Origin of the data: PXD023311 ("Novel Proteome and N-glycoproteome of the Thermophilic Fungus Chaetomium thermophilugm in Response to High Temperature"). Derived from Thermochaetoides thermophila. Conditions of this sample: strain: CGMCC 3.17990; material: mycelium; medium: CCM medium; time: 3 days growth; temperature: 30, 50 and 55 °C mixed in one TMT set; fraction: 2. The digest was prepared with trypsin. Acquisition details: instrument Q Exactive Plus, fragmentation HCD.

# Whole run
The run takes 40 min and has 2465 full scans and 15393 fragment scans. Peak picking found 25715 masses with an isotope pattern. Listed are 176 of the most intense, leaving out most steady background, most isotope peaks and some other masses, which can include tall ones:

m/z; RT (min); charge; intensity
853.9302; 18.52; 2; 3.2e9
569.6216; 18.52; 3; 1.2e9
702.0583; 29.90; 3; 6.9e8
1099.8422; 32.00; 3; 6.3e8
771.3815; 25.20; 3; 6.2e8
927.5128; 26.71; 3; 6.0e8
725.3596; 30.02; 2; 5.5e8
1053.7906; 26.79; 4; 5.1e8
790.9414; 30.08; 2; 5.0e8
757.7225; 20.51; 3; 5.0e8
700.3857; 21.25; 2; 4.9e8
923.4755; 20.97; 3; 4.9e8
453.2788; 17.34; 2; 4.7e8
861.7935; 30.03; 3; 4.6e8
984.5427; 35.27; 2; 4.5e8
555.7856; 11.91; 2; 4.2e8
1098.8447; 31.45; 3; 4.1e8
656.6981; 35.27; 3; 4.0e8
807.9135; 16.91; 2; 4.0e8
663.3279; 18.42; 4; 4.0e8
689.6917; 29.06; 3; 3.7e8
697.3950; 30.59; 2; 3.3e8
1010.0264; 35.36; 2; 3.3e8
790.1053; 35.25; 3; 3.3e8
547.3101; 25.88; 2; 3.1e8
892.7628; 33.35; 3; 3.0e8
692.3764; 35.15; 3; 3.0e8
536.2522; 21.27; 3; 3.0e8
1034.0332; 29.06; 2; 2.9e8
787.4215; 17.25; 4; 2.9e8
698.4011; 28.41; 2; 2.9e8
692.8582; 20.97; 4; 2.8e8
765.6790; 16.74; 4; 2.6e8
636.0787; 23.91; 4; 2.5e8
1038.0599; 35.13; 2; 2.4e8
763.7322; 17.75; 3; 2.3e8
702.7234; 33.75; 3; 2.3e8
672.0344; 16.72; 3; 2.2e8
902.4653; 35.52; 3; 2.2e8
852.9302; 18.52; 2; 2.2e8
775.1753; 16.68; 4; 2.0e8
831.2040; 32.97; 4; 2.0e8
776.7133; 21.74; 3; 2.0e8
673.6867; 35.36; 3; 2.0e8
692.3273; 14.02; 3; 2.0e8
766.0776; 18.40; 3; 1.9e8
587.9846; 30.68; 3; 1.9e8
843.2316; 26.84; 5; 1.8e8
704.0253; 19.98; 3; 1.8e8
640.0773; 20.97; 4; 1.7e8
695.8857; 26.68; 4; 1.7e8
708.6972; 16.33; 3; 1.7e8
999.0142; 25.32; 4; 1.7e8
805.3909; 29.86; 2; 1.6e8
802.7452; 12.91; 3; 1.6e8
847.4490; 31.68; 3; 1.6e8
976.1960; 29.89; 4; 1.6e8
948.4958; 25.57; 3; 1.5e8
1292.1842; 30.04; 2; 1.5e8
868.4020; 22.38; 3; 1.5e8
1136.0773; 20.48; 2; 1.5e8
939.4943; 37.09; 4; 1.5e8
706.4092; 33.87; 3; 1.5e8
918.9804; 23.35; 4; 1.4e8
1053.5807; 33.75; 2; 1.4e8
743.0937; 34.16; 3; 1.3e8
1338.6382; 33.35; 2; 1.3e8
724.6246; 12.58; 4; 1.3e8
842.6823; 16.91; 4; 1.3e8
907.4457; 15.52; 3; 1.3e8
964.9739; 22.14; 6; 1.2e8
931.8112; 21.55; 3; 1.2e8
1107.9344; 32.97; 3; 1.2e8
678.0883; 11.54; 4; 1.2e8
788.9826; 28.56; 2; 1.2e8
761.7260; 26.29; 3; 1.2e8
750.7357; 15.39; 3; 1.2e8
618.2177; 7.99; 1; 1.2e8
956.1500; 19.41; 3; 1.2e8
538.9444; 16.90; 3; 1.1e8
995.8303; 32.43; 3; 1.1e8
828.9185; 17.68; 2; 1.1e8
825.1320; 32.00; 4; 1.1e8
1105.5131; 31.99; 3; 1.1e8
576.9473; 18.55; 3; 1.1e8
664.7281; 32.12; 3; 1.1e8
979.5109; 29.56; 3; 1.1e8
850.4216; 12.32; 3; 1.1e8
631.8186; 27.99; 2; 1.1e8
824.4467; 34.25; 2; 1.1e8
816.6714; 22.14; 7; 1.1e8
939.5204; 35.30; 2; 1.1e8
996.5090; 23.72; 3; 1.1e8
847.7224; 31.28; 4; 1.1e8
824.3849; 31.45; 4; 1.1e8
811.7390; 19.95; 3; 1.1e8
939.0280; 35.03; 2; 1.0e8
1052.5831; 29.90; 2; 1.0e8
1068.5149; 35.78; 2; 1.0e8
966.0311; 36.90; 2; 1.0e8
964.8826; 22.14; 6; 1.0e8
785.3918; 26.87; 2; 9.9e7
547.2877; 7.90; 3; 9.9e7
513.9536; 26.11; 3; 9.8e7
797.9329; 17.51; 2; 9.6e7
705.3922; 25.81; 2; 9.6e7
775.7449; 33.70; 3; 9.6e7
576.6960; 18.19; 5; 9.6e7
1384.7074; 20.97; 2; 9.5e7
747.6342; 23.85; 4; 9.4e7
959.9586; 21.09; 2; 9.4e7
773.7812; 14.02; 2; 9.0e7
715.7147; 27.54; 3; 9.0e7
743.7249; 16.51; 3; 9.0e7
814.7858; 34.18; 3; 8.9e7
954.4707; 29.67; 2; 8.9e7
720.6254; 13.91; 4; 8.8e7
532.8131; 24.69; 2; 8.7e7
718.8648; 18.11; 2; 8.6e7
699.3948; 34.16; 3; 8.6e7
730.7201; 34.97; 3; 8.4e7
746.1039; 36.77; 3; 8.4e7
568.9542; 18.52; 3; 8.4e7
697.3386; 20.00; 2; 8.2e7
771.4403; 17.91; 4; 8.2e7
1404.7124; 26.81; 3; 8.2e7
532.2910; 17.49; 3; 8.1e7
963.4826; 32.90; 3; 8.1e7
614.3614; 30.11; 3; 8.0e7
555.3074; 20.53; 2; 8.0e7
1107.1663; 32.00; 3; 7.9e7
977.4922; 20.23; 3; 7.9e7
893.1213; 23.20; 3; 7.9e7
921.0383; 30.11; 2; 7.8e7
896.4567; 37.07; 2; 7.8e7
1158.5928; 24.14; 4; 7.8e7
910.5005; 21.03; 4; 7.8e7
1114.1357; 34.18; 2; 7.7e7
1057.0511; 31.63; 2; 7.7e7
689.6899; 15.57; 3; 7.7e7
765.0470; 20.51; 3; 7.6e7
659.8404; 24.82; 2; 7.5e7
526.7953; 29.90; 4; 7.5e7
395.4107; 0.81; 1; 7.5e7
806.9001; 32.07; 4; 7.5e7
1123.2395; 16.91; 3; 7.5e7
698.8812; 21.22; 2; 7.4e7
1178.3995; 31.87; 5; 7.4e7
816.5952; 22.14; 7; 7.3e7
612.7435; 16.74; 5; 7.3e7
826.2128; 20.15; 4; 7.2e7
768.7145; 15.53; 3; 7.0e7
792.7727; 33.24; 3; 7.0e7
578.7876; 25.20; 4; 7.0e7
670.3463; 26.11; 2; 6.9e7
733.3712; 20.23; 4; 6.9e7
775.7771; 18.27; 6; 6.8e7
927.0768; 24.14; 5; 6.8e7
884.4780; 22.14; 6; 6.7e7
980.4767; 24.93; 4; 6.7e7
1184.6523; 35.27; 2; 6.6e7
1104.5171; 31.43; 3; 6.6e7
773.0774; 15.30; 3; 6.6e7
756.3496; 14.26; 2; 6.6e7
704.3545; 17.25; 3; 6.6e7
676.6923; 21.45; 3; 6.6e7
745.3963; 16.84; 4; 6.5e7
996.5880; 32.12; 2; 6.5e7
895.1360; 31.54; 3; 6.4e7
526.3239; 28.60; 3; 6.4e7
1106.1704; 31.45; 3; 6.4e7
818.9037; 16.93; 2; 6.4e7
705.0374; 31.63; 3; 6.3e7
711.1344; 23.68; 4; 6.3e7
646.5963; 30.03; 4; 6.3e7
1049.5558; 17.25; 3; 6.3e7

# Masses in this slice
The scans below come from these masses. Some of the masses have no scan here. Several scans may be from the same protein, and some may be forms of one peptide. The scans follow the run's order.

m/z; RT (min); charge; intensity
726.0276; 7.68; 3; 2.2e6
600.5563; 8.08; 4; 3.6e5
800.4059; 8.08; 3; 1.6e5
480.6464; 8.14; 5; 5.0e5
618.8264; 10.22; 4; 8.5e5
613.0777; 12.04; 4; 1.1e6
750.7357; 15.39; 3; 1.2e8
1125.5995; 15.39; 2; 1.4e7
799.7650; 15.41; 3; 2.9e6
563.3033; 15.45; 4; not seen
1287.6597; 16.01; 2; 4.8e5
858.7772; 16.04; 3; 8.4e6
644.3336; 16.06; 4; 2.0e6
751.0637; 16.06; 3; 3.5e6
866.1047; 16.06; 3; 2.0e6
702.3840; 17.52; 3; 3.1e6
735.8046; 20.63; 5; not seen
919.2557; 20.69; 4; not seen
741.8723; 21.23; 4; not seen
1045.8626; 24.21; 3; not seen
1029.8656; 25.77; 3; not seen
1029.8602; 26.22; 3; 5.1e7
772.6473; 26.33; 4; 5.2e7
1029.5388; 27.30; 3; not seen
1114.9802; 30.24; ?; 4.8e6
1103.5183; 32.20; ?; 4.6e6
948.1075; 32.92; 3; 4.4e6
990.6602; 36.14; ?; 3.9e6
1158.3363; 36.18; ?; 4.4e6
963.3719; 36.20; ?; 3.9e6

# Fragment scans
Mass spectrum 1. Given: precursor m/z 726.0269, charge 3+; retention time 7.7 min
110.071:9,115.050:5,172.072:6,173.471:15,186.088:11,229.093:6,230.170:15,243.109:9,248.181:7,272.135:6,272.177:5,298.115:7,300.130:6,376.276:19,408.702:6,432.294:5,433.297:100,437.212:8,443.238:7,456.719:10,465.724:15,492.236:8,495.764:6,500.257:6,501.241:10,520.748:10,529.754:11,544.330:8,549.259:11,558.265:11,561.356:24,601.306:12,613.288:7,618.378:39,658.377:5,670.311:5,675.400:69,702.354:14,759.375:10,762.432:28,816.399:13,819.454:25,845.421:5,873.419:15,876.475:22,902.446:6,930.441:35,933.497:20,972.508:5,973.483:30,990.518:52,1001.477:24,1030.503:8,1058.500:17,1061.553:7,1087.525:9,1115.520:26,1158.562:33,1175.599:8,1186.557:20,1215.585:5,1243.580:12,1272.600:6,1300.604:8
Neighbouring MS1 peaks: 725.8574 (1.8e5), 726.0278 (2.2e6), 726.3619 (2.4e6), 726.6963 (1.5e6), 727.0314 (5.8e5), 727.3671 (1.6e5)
Identified fragments: nothing assigned
Interpretation: unassigned

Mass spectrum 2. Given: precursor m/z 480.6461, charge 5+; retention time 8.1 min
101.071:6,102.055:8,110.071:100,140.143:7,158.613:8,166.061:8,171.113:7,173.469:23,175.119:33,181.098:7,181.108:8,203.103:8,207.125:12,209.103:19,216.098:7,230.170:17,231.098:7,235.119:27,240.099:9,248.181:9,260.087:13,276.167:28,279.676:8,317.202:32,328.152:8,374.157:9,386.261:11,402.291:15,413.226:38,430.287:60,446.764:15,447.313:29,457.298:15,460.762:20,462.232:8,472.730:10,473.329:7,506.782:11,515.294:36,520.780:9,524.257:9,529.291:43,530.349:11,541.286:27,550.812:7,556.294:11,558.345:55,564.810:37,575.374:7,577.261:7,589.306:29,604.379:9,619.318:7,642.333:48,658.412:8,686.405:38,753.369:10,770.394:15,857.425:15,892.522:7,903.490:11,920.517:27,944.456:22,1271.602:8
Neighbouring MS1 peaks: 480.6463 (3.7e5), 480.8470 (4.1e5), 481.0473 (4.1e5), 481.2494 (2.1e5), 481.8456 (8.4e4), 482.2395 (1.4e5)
Identified fragments:
mz,ion
175.119,y1
276.167,y2
413.226,y3
541.286,y4
181.098,y4+++
642.333,y5
770.394,y6
857.425,y7
944.456,y8
472.730,y8++
1271.602,y11
317.202,b1
430.287,b2
558.345,b3
686.405,b4
920.517,b6
460.762,b6++
529.291,b7++
564.810,b8++
524.257,y4-NH3
753.369,y6-NH3
903.490,b6-NH3
520.780,b7-NH3++
556.294,b8-NH3++
402.291,a2
530.349,a3
658.412,a4
892.522,a6
181.108,int(HA-CO)
203.103,int(TE-CO)
207.125,int(PH-CO)
209.103,int(HA)
216.098,int(SQ)
231.098,int(TE)
235.119,int(PH)
328.152,int(PTE)
101.071,Imm-Q
102.055,Imm-E
110.071,Imm-H
230.170,whole tag
Interpretation: (+229.16)-SLQQPHHAPTESSQTQHTR (very strong, 99%)

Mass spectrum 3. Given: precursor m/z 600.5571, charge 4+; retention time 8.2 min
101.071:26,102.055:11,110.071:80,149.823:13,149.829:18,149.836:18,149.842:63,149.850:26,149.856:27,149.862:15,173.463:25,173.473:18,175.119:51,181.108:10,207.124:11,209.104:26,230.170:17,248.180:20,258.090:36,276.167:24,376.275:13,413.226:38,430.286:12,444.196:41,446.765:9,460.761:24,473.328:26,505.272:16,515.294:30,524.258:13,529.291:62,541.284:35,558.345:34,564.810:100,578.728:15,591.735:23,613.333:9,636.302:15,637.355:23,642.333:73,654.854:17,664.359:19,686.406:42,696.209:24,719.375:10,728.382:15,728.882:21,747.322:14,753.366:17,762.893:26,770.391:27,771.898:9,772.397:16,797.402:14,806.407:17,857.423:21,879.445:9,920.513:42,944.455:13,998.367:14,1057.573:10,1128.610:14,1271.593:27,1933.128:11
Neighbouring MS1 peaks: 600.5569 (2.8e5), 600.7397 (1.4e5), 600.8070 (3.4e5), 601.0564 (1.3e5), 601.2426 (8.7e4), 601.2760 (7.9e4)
Same neutral mass as scan 2, in a different charge state and at about the same time. Shared peaks include scan 2's y2, y3, y4, y5, y6, y7, y8 and y11.
Identified fragments:
mz,ion
175.119,y1
276.167,y2
413.226,y3
541.284,y4
642.333,y5
770.391,y6
857.423,y7
944.455,y8
1271.593,y11
636.302,y11++
430.286,b2
558.345,b3
686.406,b4
920.513,b6
460.761,b6++
1057.573,b7
529.291,b7++
1128.610,b8
564.810,b8++
613.333,b9++
728.382,b11++
771.898,b12++
879.445,b14++
524.258,y4-NH3
753.366,y6-NH3
654.854,b10-H2O++
719.375,b11-H2O++
762.893,b12-H2O++
806.407,b13-H2O++
181.108,int(HA-CO)
209.104,int(HA)
101.071,Imm-Q
102.055,Imm-E
110.071,Imm-H
230.170,whole tag
728.882,b11++ isotope
772.397,b12++ isotope
Interpretation: (+229.16)-SLQQPHHAPTESSQTQHTR (very strong, 99%)

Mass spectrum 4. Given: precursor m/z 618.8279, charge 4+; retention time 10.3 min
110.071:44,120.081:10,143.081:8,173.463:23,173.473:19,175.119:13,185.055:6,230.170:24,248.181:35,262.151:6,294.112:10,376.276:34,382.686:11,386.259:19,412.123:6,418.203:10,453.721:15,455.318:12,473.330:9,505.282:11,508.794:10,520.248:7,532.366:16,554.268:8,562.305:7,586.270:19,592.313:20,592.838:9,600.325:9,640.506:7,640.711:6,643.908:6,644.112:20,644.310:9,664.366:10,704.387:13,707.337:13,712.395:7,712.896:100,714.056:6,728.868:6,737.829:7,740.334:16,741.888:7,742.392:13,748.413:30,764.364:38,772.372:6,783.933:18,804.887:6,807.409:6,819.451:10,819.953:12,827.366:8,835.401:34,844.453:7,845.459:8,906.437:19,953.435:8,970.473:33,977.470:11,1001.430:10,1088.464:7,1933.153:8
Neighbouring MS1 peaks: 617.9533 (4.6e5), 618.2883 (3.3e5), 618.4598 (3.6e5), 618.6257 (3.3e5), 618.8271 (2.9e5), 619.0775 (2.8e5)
Identified fragments:
mz,ion
175.119,y1
262.151,y2
772.372,y7
970.473,y9
664.366,y10++
712.896,y11++
748.413,y12++
783.933,y13++
819.451,y14++
505.282,b3
592.313,b4
707.337,b5
764.364,b6
835.401,b7
906.437,b8
977.470,b9
953.435,y9-NH3
704.387,y11-NH3++
807.409,a7
143.081,int(AA)
455.318,int(PK(+229.16))
110.071,Imm-H
230.170,whole tag
819.953,y14++ isotope
Interpretation: (+229.16)-SSTSN(+0.98)GAAAAPK(+229.16)PTTSGQHSR (very strong, 98%)

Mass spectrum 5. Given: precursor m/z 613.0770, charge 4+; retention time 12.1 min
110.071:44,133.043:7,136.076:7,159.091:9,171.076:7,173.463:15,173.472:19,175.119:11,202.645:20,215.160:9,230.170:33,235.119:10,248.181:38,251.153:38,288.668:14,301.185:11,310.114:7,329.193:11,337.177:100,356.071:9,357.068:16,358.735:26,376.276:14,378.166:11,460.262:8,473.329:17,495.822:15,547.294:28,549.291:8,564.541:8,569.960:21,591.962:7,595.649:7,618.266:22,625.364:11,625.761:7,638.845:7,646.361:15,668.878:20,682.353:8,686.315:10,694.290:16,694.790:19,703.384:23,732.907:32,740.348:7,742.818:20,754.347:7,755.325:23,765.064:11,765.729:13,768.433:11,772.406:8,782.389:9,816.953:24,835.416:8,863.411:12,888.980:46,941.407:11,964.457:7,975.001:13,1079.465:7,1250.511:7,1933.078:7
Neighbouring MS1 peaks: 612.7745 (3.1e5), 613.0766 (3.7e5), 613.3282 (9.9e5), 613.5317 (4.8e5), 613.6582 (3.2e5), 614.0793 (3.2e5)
Identified fragments:
mz,ion
376.276,y1
495.822,y4++
625.364,y7++
668.878,y8++
732.907,y10++
768.433,y11++
816.953,y12++
888.980,y14++
975.001,y16++
251.153,b2++
337.177,b4++
230.170,whole tag
Interpretation: (+229.16)-RN(+0.98)GN(+0.98)GSPAGASGSDEQK(+229.16)K(+229.16) (very strong, 99%)

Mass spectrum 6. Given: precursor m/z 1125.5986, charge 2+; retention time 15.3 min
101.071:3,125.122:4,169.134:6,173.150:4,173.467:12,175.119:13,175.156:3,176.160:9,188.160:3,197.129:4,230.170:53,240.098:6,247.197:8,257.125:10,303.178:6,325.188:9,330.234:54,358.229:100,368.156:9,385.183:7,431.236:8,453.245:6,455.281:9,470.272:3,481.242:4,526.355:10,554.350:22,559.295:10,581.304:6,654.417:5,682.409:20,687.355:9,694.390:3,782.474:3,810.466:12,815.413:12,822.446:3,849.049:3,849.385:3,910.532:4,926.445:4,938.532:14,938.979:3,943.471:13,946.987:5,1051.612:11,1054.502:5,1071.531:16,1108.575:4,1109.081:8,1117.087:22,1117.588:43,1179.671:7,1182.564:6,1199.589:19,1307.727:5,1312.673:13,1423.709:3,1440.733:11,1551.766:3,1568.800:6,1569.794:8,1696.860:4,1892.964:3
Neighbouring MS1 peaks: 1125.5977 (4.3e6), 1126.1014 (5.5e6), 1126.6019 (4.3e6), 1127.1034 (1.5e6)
Identified fragments:
mz,ion
175.119,y1
303.178,y2
431.236,y3
559.295,y4
687.355,y5
815.413,y6
943.471,y7
1071.531,y8
1199.589,y9
1312.673,y10
1440.733,y11
1568.800,y12
1696.860,y13
1892.964,y15
946.987,y15++
358.229,b1
455.281,b2
554.350,b3
682.409,b4
810.466,b5
938.532,b6
1051.612,b7
1179.671,b8
1307.727,b9
926.445,y7-NH3
1054.502,y8-NH3
1182.564,y9-NH3
1423.709,y11-NH3
1551.766,y12-NH3
330.234,a1
526.355,a3
654.417,a4
782.474,a5
910.532,a6
1117.087,p-NH3++
169.134,int(PV-CO)
197.129,int(PV)
257.125,int(QQ)
325.188,int(PVQ)
385.183,int(QQQ)
453.245,int(PVQQ)
581.304,int(PVQQQ)
694.390,int(PVQQQL)
101.071,Imm-Q
230.170,whole tag
1117.588,p-NH3++ isotope
1569.794,y12 isotope
Interpretation: (+229.16)-QPVQQQLQQQQQQQQR (very strong, 99%)

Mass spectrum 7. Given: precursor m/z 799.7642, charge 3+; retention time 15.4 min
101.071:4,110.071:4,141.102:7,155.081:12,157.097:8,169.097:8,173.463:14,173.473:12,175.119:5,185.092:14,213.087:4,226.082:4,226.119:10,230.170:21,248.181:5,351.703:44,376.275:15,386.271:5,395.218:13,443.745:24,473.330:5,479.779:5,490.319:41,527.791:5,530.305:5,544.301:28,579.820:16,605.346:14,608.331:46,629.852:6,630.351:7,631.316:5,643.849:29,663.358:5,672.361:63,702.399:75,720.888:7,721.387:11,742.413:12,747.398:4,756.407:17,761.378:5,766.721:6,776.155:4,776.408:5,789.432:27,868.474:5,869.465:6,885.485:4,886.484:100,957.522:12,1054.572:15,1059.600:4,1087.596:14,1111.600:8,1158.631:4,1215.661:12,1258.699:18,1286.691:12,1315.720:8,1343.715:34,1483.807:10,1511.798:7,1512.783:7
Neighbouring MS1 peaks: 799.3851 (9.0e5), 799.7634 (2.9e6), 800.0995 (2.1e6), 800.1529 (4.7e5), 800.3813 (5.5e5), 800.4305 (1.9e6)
Identified fragments:
mz,ion
376.275,y1
490.319,y2
605.346,y3
702.399,y4
351.703,y4++
789.432,y5
395.218,y5++
886.484,y6
443.745,y6++
957.522,y7
1054.572,y8
527.791,y8++
1111.600,y9
386.271,b1
479.779,b7++
1087.596,b8
544.301,b8++
1158.631,b9
579.820,b9++
1215.661,b10
608.331,b10++
1286.691,b11
643.849,b11++
1343.715,b12
672.361,b12++
720.888,b13++
1511.798,b14
756.407,b14++
868.474,y6-H2O
869.465,y6-NH3
663.358,b12-H2O++
747.398,b14-H2O++
1059.600,a8
1258.699,a11
1315.720,a12
1483.807,a14
141.102,int(PA-CO)
155.081,int(GP)
157.097,int(PS-CO)
169.097,int(PA)
185.092,int(PS)
213.087,int(PD)
226.119,int(AGP)
230.170,whole tag
721.387,b13++ isotope
Interpretation: (+229.16)-RPTSSVTEAGAGPAPSPDNK(+229.16) (very strong, 99%)

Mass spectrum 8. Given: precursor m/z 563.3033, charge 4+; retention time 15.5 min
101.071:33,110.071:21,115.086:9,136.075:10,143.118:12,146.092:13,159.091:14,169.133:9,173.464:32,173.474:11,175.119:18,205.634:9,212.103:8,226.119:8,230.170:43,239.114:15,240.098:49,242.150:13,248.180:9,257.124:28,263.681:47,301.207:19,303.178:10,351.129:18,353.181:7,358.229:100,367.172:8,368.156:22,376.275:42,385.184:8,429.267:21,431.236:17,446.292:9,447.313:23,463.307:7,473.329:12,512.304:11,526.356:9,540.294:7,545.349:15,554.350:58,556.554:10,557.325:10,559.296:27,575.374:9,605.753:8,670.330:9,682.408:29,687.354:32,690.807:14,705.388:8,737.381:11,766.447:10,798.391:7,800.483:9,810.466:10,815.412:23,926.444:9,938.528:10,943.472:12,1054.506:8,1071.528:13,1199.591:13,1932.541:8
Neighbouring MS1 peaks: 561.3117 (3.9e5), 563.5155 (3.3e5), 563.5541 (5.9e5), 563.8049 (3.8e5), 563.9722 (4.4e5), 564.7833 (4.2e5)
Same neutral mass as scan 6, at another charge and at about the same time. Recurring here: that scan's y2, y3, y4, y5, y6, y7, y8 and y9.
Identified fragments:
mz,ion
175.119,y1
303.178,y2
431.236,y3
559.296,y4
687.354,y5
815.412,y6
943.472,y7
1071.528,y8
1199.591,y9
358.229,b1
554.350,b3
682.408,b4
810.466,b5
938.528,b6
670.330,y5-NH3
798.391,y6-NH3
926.444,y7-NH3
1054.506,y8-NH3
526.356,a3
385.184,int(QQQ)
101.071,Imm-Q
230.170,whole tag
Interpretation: (+229.16)-QPVQQQLQQQQQQQQR (very strong, 99%)

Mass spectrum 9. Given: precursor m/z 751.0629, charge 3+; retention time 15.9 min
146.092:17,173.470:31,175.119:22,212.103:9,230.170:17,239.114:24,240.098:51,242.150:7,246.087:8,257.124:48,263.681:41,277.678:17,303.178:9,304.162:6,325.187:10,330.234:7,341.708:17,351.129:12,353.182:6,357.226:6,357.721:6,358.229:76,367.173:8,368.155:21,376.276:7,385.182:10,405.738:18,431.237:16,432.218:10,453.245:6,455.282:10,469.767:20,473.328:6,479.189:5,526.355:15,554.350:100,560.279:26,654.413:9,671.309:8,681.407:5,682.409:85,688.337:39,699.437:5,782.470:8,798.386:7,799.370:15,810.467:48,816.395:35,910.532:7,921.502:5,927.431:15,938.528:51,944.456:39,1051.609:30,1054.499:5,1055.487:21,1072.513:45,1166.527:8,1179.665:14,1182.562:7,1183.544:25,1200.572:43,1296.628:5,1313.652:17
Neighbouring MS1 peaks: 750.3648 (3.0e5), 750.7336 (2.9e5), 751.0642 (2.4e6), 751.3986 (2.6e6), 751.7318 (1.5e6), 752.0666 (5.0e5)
Relative to scan 8, the neutral mass is about 0.98 Da heavier. Shared peaks include scan 8's b1, b3, b4, b5, b6, y1, y2 and y3. Shifted by that mass: that scan's y4 to 560.279, y5 to 688.337, y6 to 816.395, y7 to 944.456, y8 to 1072.513.
Identified fragments:
mz,ion
175.119,y1
303.178,y2
431.237,y3
560.279,y4
688.337,y5
816.395,y6
944.456,y7
1072.513,y8
1200.572,y9
1313.652,y10
358.229,b1
455.282,b2
554.350,b3
682.409,b4
810.467,b5
938.528,b6
1051.609,b7
1179.665,b8
671.309,y5-NH3
799.370,y6-NH3
927.431,y7-NH3
1055.487,y8-NH3
1183.544,y9-NH3
1296.628,y10-NH3
921.502,b6-NH3
330.234,a1
526.355,a3
654.413,a4
782.470,a5
910.532,a6
242.150,int(QL)
257.124,int(QQ)
325.187,int(PVQ)
385.182,int(QQQ)
453.245,int(PVQQ)
230.170,whole tag
Interpretation: (+229.16)-QPVQQQLQQQQQQ(+0.98)QQR (weak, 55%); (+229.16)-QPVQQQLQQQQQQQQ(+0.98)R (very weak, 25%); (+229.16)-QPVQQQLQQQQQQQ(+0.98)QR (very weak, 20%)

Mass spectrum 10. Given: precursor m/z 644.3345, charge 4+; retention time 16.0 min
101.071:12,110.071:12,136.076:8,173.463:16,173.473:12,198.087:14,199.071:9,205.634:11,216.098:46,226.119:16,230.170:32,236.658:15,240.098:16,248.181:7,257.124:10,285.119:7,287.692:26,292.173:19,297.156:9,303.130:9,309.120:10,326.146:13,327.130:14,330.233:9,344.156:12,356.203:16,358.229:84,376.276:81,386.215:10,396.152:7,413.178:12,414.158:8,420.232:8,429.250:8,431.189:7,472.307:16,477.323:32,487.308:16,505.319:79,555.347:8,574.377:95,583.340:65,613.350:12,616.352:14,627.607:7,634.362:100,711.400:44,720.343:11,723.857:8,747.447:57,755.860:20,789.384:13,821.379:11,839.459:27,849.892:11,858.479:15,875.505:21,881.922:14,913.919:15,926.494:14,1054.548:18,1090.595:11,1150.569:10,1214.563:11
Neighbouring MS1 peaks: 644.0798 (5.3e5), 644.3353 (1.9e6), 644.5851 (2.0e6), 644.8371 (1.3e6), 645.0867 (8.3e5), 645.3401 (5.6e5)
Identified fragments:
mz,ion
376.276,y1
505.319,y2
634.362,y3
747.447,y4
875.505,y5
1090.595,y7
358.229,b1
583.340,b3
711.400,b4
839.459,b5
926.494,b6
1054.548,b7
487.308,y2-H2O
616.352,y3-H2O
858.479,y5-NH3
429.250,y5-H2O++
330.233,a1
555.347,a3
198.087,int(QS-H2O)
216.098,int(QS)
226.119,int(PQ)
257.124,int(QQ)
285.119,int(SQS-H2O)
303.130,int(SQS)
326.146,int(QQS-H2O)
344.156,int(QQS)
431.189,int(QSQS)
101.071,Imm-Q
230.170,whole tag
Interpretation: (+229.16)-QPQQQSQSQSQSQQLEEK(+229.16) (very strong, 99%)

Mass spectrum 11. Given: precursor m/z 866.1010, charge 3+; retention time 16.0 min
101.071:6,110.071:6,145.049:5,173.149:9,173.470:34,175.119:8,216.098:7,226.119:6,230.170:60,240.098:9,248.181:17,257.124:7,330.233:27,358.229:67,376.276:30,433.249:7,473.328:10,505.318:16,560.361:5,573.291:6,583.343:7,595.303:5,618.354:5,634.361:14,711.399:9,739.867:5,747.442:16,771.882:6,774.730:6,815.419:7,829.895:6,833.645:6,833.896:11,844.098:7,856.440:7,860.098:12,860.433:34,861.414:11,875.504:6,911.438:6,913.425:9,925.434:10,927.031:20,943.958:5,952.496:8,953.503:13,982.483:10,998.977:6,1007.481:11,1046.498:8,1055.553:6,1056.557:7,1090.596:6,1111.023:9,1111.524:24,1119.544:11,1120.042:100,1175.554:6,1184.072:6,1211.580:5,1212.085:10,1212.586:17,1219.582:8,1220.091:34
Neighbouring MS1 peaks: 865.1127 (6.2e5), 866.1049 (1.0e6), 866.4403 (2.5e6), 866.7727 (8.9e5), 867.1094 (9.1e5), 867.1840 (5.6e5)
Identified fragments: nothing assigned
Interpretation: unidentified

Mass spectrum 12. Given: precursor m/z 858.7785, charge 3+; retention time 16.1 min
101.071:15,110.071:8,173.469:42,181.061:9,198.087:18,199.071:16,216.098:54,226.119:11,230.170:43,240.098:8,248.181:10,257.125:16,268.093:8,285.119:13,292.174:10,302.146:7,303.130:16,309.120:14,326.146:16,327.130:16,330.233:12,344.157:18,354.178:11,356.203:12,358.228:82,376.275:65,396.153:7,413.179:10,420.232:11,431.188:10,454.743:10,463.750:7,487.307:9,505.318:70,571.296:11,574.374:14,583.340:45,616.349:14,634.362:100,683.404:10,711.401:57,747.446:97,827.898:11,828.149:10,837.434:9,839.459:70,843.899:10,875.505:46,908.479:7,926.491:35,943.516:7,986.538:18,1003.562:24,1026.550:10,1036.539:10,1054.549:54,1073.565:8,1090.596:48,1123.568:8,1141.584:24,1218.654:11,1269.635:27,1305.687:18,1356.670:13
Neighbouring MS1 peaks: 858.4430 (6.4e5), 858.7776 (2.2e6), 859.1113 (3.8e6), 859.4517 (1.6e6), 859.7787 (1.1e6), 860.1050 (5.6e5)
The same neutral mass as scan 10, in a different charge state and at about the same time. Shared peaks include scan 10's b6, b7, y1, y2, y3, y4, y5 and y7.
Identified fragments:
mz,ion
376.275,y1
505.318,y2
634.362,y3
747.446,y4
875.505,y5
1003.562,y6
1090.596,y7
1218.654,y8
1305.687,y9
358.228,b1
583.340,b3
711.401,b4
839.459,b5
926.491,b6
1054.549,b7
1141.584,b8
1269.635,b9
1356.670,b10
487.307,y2-H2O
616.349,y3-H2O
986.538,y6-NH3
1073.565,y7-NH3
908.479,b6-H2O
1036.539,b7-H2O
1123.568,b8-H2O
330.233,a1
683.404,a4
1026.550,a7
198.087,int(QS-H2O)
216.098,int(QS)
226.119,int(PQ)
257.125,int(QQ)
285.119,int(SQS-H2O)
303.130,int(SQS)
326.146,int(QQS-H2O)
344.157,int(QQS)
354.178,int(PQQ)
431.188,int(QSQS)
101.071,Imm-Q
230.170,whole tag
Interpretation: (+229.16)-QPQQQSQSQSQSQQLEEK(+229.16) (very strong, 99%)

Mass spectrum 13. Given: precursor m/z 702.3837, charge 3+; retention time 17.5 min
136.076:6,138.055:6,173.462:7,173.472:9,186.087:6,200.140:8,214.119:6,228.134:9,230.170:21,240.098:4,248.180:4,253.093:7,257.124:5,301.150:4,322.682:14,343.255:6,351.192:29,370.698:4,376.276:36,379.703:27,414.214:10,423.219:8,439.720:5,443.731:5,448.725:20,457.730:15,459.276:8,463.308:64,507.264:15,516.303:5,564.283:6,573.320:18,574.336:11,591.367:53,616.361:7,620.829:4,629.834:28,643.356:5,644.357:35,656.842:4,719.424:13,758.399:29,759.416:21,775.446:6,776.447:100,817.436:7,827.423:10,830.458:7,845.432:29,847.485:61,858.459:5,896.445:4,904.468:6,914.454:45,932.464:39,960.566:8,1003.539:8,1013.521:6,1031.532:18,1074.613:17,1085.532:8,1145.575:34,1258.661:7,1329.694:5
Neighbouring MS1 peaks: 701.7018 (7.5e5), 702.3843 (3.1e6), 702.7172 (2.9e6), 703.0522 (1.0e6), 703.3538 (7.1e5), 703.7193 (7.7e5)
Identified fragments:
mz,ion
376.276,y1
463.308,y2
591.367,y3
719.424,y4
776.447,y5
847.485,y6
960.566,y7
1074.613,y8
459.276,b3
516.303,b4
573.320,b5
644.357,b6
758.399,b8
845.432,b9
932.464,b10
1031.532,b11
1145.575,b12
1258.661,b13
1329.694,b14
574.336,y3-NH3
759.416,y5-NH3
830.458,y6-NH3
827.423,b9-H2O
914.454,b10-H2O
1013.521,b11-H2O
616.361,a6
817.436,a9
904.468,a10
1003.539,a11
186.087,int(GQ)
200.140,int(NL-CO)
214.119,int(VN)
228.134,int(NL)
257.124,int(QQ)
301.150,int(SVN)
230.170,whole tag
Interpretation: (+229.16)-GTAGGAGGSSVNLAGQQSK(+229.16) (very strong, 99%)

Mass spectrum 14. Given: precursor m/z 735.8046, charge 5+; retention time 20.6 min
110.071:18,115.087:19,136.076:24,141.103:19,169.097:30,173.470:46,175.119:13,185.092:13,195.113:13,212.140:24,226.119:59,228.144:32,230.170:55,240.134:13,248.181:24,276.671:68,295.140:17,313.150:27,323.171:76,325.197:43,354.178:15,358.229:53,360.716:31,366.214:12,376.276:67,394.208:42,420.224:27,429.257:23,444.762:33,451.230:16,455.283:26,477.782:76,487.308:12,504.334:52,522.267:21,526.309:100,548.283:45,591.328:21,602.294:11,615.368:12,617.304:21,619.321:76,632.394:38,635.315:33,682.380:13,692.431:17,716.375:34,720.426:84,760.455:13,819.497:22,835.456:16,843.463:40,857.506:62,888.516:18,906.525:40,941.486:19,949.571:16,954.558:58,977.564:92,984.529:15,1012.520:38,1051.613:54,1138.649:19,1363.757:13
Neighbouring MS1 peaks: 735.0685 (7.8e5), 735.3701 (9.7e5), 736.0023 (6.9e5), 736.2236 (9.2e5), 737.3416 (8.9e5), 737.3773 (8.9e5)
Identified fragments:
mz,ion
376.276,y1
504.334,y2
632.394,y3
760.455,y4
857.506,y5
429.257,y5++
954.558,y6
477.782,y6++
1051.613,y7
526.309,y7++
1138.649,y8
1363.757,y10
682.380,y10++
843.463,y13++
358.229,b2
455.283,b3
720.426,b6
819.497,b7
906.525,b8
977.564,b9
487.308,y2-NH3
615.368,y3-NH3
888.516,b8-H2O
692.431,a6
949.571,a9
141.103,int(PA-CO)
169.097,int(PA)
185.092,int(SP)
195.113,int(PP)
226.119,int(PQ)
295.140,int(PQS-H2O)
313.150,int(PQS)
323.171,int(PPQ)
354.178,int(PQQ)
394.208,int(QAPP)
420.224,int(PPPQ)
451.230,int(PPQQ)
522.267,int(PPQQA)
548.283,int(PPPQQ)
619.321,int(PPPQQA)
635.315,int(PPQPQS)
230.170,whole tag
Interpretation: (+229.16)-AGPPPAVSAPPPQQAPPQAPPQPQSPPPQQQK(+229.16) with an M+1 precursor (strong, 95%)

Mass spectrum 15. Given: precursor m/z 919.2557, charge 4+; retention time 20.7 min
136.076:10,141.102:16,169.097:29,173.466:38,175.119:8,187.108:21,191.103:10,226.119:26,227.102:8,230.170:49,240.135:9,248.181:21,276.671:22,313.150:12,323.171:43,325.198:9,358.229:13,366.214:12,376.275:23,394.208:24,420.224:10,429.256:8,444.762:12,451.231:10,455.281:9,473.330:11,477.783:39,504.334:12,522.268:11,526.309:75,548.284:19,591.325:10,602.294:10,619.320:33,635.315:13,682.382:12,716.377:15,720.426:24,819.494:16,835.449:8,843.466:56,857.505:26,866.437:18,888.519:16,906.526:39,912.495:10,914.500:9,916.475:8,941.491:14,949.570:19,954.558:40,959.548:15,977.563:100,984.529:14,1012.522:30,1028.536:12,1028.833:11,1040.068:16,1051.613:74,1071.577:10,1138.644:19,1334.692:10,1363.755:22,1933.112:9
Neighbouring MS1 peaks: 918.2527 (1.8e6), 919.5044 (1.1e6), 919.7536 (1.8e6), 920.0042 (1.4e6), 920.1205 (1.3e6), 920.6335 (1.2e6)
Identified fragments:
mz,ion
376.275,y1
504.334,y2
857.505,y5
429.256,y5++
954.558,y6
477.783,y6++
1051.613,y7
526.309,y7++
1138.644,y8
1363.755,y10
682.382,y10++
843.466,y13++
1040.068,y17++
358.229,b2
455.281,b3
720.426,b6
819.494,b7
906.526,b8
977.563,b9
888.519,b8-H2O
959.548,b9-H2O
949.570,a9
141.102,int(PA-CO)
169.097,int(PA)
187.108,int(VS)
226.119,int(PQ)
313.150,int(PQS)
323.171,int(PPQ)
394.208,int(QAPP)
420.224,int(PPPQ)
451.231,int(PPQQ)
522.268,int(PPQQA)
548.284,int(PPPQQ)
619.320,int(PPPQQA)
635.315,int(PPQPQS)
230.170,whole tag
Interpretation: (+229.16)-AGPPPAVSAPPPQQAPPQAPPQPQSPPPQQQK(+229.16) (strong, 90%)

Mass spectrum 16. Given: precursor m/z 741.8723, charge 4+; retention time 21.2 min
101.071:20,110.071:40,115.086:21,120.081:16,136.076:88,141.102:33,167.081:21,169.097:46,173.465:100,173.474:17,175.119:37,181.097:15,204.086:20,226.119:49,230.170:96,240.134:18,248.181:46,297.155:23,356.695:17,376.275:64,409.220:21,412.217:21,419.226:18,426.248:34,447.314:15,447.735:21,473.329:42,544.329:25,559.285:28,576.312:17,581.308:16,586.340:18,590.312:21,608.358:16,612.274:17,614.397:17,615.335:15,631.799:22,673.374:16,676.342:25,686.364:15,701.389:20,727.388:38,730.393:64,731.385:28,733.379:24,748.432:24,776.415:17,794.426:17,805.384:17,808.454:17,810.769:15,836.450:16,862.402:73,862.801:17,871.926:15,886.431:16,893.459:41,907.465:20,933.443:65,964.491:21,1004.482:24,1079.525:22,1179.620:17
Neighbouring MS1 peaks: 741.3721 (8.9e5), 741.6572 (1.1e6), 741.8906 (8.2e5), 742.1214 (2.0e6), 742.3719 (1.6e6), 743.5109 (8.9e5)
Identified fragments:
mz,ion
175.119,y1
426.248,y4
676.342,y6
805.384,y7
862.402,y8
933.443,y9
1004.482,y10
1179.620,b8
590.312,b8++
409.220,y4-NH3
581.308,b8-H2O++
544.329,int(GK(+229.16)E)
612.274,int(PQSNNA)
673.374,int(GK(+229.16)EE)
101.071,Imm-Q
136.076,Imm-Y
230.170,whole tag
Interpretation: LGK(+229.16)EEETYLQPQSNNAAGESYPGPR (strong, 90%)

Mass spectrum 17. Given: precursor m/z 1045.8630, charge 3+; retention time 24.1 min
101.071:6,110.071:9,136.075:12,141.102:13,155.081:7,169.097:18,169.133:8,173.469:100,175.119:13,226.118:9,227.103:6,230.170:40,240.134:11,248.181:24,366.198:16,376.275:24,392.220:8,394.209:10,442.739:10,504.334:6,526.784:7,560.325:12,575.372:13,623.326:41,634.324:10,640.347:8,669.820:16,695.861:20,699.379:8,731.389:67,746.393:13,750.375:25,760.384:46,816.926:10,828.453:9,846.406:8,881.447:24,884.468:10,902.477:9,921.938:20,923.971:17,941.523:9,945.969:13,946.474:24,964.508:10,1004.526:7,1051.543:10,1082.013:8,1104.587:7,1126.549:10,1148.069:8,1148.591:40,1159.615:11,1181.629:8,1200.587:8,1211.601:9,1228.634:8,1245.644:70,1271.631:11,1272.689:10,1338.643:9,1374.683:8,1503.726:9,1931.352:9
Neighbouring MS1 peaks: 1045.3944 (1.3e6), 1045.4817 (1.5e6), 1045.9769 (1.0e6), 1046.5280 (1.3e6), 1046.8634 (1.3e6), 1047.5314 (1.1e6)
Identified fragments:
mz,ion
175.119,y1
750.375,y7
964.508,y9
1051.543,y10
1148.591,y11
1245.644,y12
623.326,y12++
1374.683,y13
1503.726,y14
731.389,b4
366.198,b4++
941.523,b6
1104.587,b7
695.861,b10++
760.384,b11++
816.926,b12++
881.447,b13++
945.969,b14++
1271.631,b21-H2O++
227.103,int(EP)
101.071,Imm-Q
136.075,Imm-Y
230.170,whole tag
946.474,b14++ isotope
Interpretation: (+229.16)-RTEDPIYTGQEIEEPPSTISSVNTSR (very strong, 99%)

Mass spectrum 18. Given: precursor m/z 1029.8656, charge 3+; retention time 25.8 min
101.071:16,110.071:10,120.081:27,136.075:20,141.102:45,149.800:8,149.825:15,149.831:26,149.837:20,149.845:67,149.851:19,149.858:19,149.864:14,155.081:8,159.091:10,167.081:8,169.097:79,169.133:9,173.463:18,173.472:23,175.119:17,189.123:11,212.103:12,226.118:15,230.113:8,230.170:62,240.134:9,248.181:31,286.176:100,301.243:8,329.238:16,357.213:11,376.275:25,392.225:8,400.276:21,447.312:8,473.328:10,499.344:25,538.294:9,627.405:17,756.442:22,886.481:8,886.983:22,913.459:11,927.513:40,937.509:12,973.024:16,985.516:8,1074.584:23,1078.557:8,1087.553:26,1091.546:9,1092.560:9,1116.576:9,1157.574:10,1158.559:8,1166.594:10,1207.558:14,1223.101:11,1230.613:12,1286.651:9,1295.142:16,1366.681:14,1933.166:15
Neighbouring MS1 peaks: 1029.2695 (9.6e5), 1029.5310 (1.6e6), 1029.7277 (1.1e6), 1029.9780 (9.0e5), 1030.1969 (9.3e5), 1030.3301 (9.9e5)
Identified fragments:
mz,ion
189.123,y2
286.176,y3
357.213,y4
329.238,b1
400.276,b2
499.344,b3
627.405,b4
756.442,b5
927.513,b7
1074.584,b8
886.983,b12++
937.509,b13++
973.024,b14++
1087.553,b16++
1166.594,b18++
1230.613,b19++
1295.142,b20++
1078.557,b16-H2O++
301.243,a1
240.134,int(AAP)
101.071,Imm-Q
120.081,Imm-F
230.170,whole tag
Interpretation: (+229.16)-VAVQEGNFPEK(+229.16)DTANN(+0.98)GTQQ(+0.98)AAAPAV (weak, 60%); (+229.16)-VAVQEGNFPEK(+229.16)DTANN(+0.98)GTQ(+0.98)QAAAPAV (very weak, 10%); (+229.16)-VAVQEGNFPEK(+229.16)DTAN(+0.98)NGTQQAAAPAV with an M+1 precursor (very weak, 10%); (+229.16)-VAVQEGNFPEK(+229.16)DTAN(+0.98)NGTQQ(+0.98)AAAPAV (very weak, 10%)

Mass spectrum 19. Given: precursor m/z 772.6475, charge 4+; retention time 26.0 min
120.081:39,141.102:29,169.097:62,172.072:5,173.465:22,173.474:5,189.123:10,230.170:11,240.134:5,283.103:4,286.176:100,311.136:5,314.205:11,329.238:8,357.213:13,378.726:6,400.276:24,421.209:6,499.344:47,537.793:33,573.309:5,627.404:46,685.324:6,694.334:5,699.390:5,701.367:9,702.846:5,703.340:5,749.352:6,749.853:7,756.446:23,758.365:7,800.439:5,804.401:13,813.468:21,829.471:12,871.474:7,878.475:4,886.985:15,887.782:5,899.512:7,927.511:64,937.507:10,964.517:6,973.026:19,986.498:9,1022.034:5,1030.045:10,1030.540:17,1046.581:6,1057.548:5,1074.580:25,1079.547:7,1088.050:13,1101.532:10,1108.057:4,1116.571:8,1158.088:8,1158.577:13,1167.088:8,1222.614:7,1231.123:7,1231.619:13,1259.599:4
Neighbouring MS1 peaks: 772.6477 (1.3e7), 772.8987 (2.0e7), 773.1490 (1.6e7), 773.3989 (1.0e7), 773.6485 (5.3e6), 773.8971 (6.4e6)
Identified fragments:
mz,ion
189.123,y2
286.176,y3
357.213,y4
329.238,b1
400.276,b2
499.344,b3
627.404,b4
756.446,b5
813.468,b6
927.511,b7
1074.580,b8
829.471,b11++
886.985,b12++
937.507,b13++
973.026,b14++
1030.540,b15++
1088.050,b16++
1116.571,b17++
1167.088,b18++
1231.123,b19++
1057.548,b8-NH3
878.475,b12-NH3++
964.517,b14-NH3++
1022.034,b15-NH3++
1079.547,b16-NH3++
1108.057,b17-NH3++
1158.088,b18-H2O++
1158.577,b18-NH3++
1222.614,b19-NH3++
899.512,a7
1046.581,a8
141.102,int(AP-CO)
169.097,int(AP)
172.072,int(GN)
240.134,int(AAP)
699.390,int(PEK(+229.16)D)
800.439,int(PEK(+229.16)DT)
871.474,int(PEK(+229.16)DTA)
120.081,Imm-F
230.170,whole tag
1231.619,b19++ isotope
Interpretation: (+229.16)-VAVQEGNFPEK(+229.16)DTAN(+0.98)N(+0.98)GTQQAAAPAV (very strong, 98%)

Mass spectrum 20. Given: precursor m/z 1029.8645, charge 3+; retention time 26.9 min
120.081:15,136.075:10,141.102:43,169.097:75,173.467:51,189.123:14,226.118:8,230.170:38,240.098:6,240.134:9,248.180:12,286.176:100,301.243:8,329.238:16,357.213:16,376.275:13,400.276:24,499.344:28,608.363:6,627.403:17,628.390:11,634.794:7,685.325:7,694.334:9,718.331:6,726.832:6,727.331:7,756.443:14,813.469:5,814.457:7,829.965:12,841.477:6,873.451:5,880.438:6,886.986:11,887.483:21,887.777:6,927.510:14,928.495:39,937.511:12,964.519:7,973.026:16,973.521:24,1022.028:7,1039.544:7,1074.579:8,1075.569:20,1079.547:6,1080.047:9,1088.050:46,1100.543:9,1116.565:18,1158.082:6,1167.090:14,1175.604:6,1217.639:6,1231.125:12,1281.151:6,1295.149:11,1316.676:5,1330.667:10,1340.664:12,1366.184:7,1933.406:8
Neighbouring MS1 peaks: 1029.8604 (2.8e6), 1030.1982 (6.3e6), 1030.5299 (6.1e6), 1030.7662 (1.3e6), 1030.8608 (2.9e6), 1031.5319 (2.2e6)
The same neutral mass as scan 19, in a different charge state. A modification may sit on another residue here, which would move the fragments between the two sites. Recurring here: scan 19's b6, b16++, b17++, b18++, b19++, y2, y3 and y4.
Identified fragments:
mz,ion
189.123,y2
286.176,y3
357.213,y4
329.238,b1
400.276,b2
499.344,b3
627.403,b4
756.443,b5
813.469,b6
928.495,b7
1075.569,b8
829.965,b11++
887.483,b12++
973.521,b14++
1088.050,b16++
1116.565,b17++
1167.090,b18++
1231.125,b19++
1295.149,b20++
1330.667,b21++
1366.184,b22++
964.519,b14-H2O++
1022.028,b15-NH3++
1079.547,b16-NH3++
1158.082,b18-H2O++
301.243,a1
141.102,int(AP-CO)
169.097,int(AP)
240.134,int(AAP)
120.081,Imm-F
230.170,whole tag
1080.047,b16-NH3++ isotope
Interpretation: (+229.16)-VAVQEGN(+0.98)FPEK(+229.16)DTANN(+0.98)GTQQAAAPAV (moderate, 80%); (+229.16)-VAVQEGN(+0.98)FPEK(+229.16)DTAN(+0.98)NGTQQAAAPAV (very weak, 10%); (+229.16)-VAVQEGNFPEK(+229.16)DTAN(+0.98)N(+0.98)GTQQAAAPAV (very weak, 5%)

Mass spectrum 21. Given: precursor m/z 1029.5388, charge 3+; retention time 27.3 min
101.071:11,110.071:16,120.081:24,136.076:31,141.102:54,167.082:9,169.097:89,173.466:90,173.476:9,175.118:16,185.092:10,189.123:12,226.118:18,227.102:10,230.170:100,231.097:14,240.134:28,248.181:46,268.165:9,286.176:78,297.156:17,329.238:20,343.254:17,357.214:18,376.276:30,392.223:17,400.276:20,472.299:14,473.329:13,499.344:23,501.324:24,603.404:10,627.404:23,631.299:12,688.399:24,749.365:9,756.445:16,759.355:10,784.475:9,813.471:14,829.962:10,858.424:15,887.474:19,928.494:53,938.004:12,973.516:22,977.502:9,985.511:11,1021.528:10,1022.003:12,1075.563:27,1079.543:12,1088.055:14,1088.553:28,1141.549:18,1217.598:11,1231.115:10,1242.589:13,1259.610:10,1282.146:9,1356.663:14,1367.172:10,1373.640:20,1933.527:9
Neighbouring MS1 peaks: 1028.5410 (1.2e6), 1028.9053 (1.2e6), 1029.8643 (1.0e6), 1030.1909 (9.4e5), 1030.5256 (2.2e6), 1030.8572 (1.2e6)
Relative to scan 19, the neutral mass is about 0.97 Da lighter. Recurring here: scan 19's b2, b3, b4, b5, b6, y2, y3 and y4.
Identified fragments:
mz,ion
189.123,y2
286.176,y3
357.214,y4
329.238,b1
400.276,b2
499.344,b3
627.404,b4
756.445,b5
813.471,b6
928.494,b7
1075.563,b8
829.962,b11++
887.474,b12++
938.004,b13++
973.516,b14++
268.165,y3-H2O
1021.528,b15-H2O++
240.134,int(AAP)
101.071,Imm-Q
120.081,Imm-F
230.170,whole tag
Interpretation: (+229.16)-VAVQEGN(+0.98)FPEK(+229.16)DTANNGTQQAAAPAV (very strong, 99%)

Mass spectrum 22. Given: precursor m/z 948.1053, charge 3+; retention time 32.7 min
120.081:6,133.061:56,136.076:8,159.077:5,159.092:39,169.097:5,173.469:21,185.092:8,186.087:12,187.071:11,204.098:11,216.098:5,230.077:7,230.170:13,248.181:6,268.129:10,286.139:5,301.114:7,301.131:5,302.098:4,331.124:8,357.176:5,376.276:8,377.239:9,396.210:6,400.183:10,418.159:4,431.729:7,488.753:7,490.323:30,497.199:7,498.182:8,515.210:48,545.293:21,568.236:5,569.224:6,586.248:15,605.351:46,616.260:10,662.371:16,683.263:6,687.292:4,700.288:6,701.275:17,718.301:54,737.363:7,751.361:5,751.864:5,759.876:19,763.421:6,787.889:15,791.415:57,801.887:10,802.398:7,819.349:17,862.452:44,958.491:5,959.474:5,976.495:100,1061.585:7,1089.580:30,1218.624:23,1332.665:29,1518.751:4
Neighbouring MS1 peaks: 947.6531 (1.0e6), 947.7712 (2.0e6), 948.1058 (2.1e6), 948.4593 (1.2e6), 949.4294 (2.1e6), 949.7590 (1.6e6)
Identified fragments:
mz,ion
1218.624,y10
819.349,b4
616.260,b3-NH3
120.081,Imm-F
159.092,Imm-W
230.170,whole tag
Interpretation: (+229.16)-C(+57.02)QDWFDEGEEPTQDLSVWVDR with an M+2 precursor (weak, 50%)

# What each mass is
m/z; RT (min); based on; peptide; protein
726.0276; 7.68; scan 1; unknown; -
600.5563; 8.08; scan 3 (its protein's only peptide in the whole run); (+229.16)-SLQQPHHAPTESSQTQHTR; Uncharacterized protein (G0RZ92) (rests on one peptide)
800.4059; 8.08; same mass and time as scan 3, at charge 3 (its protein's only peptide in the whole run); (+229.16)-SLQQPHHAPTESSQTQHTR; Uncharacterized protein (G0RZ92) (rests on one peptide)
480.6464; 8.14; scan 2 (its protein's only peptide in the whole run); (+229.16)-SLQQPHHAPTESSQTQHTR; Uncharacterized protein (G0RZ92) (rests on one peptide)
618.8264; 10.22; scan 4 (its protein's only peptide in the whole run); (+229.16)-SSTSN(+0.98)GAAAAPK(+229.16)PTTSGQHSR; Uncharacterized protein (G0SE92) (rests on one peptide)
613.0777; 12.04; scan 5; (+229.16)-RN(+0.98)GN(+0.98)GSPAGASGSDEQK(+229.16)K(+229.16); Phosphatase 2C-like protein (G0S6L3)
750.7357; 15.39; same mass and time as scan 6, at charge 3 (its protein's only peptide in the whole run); (+229.16)-QPVQQQLQQQQQQQQR; Putative phosphoinositide binding protein (G0S7L6) (rests on one peptide)
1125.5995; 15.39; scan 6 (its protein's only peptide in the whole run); (+229.16)-QPVQQQLQQQQQQQQR; Putative phosphoinositide binding protein (G0S7L6) (rests on one peptide)
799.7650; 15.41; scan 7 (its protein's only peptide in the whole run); (+229.16)-RPTSSVTEAGAGPAPSPDNK(+229.16); Diphthine--ammonia ligase (G0S0A7) (rests on one peptide)
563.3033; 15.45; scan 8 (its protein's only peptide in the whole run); (+229.16)-QPVQQQLQQQQQQQQR; Putative phosphoinositide binding protein (G0S7L6) (rests on one peptide)
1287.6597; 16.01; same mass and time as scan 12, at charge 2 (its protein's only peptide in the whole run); (+229.16)-QPQQQSQSQSQSQQLEEK(+229.16); cyclin-dependent kinase (G0SFI9) (rests on one peptide)
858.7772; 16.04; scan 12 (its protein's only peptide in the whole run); (+229.16)-QPQQQSQSQSQSQQLEEK(+229.16); cyclin-dependent kinase (G0SFI9) (rests on one peptide)
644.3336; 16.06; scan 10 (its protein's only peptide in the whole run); (+229.16)-QPQQQSQSQSQSQQLEEK(+229.16); cyclin-dependent kinase (G0SFI9) (rests on one peptide)
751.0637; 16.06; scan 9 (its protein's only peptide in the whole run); (+229.16)-QPVQQQLQQQQQQ(+0.98)QQR (site uncertain); Putative phosphoinositide binding protein (G0S7L6) (rests on one peptide)
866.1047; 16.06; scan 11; unknown; -
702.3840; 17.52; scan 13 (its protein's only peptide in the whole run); (+229.16)-GTAGGAGGSSVNLAGQQSK(+229.16); MIT domain-containing protein (G0S9S0) (rests on one peptide)
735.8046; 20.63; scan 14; (+229.16)-AGPPPAVSAPPPQQAPPQAPPQPQSPPPQQQK(+229.16) with an M+1 precursor; Protein transport protein SEC31 (G0RZE3)
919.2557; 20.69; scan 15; (+229.16)-AGPPPAVSAPPPQQAPPQAPPQPQSPPPQQQK(+229.16); Protein transport protein SEC31 (G0RZE3)
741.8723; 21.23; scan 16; LGK(+229.16)EEETYLQPQSNNAAGESYPGPR; Phosphatase 2C-like protein (G0S6L3)
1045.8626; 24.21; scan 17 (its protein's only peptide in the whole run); (+229.16)-RTEDPIYTGQEIEEPPSTISSVNTSR; LEM-like domain-containing protein (G0SET8) (rests on one peptide)
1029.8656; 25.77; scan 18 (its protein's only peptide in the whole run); (+229.16)-VAVQEGNFPEK(+229.16)DTANN(+0.98)GTQQ(+0.98)AAAPAV (modification uncertain); Uncharacterized protein (G0S1G8) (rests on one peptide)
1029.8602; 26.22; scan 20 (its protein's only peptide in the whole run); (+229.16)-VAVQEGN(+0.98)FPEK(+229.16)DTANN(+0.98)GTQQAAAPAV (site uncertain); Uncharacterized protein (G0S1G8) (rests on one peptide)
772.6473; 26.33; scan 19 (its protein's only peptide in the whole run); (+229.16)-VAVQEGNFPEK(+229.16)DTAN(+0.98)N(+0.98)GTQQAAAPAV; Uncharacterized protein (G0S1G8) (rests on one peptide)
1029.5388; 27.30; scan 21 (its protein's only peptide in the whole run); (+229.16)-VAVQEGN(+0.98)FPEK(+229.16)DTANNGTQQAAAPAV; Uncharacterized protein (G0S1G8) (rests on one peptide)
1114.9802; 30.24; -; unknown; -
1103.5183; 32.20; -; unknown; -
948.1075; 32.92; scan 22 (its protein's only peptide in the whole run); (+229.16)-C(+57.02)QDWFDEGEEPTQDLSVWVDR with an M+2 precursor (uncertain); Peroxisomal ATPase PEX1 (G0SCH3), if the peptide is right (rests on one peptide)
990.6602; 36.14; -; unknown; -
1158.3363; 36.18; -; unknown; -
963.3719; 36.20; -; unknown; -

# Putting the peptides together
- Scans 5 and 16: 2 peptides of Phosphatase 2C-like protein (CTHT_0026620, G0S6L3, Chaetomium thermophilum). These scans cover residues 35-52 and 101-125 of its 573 residues.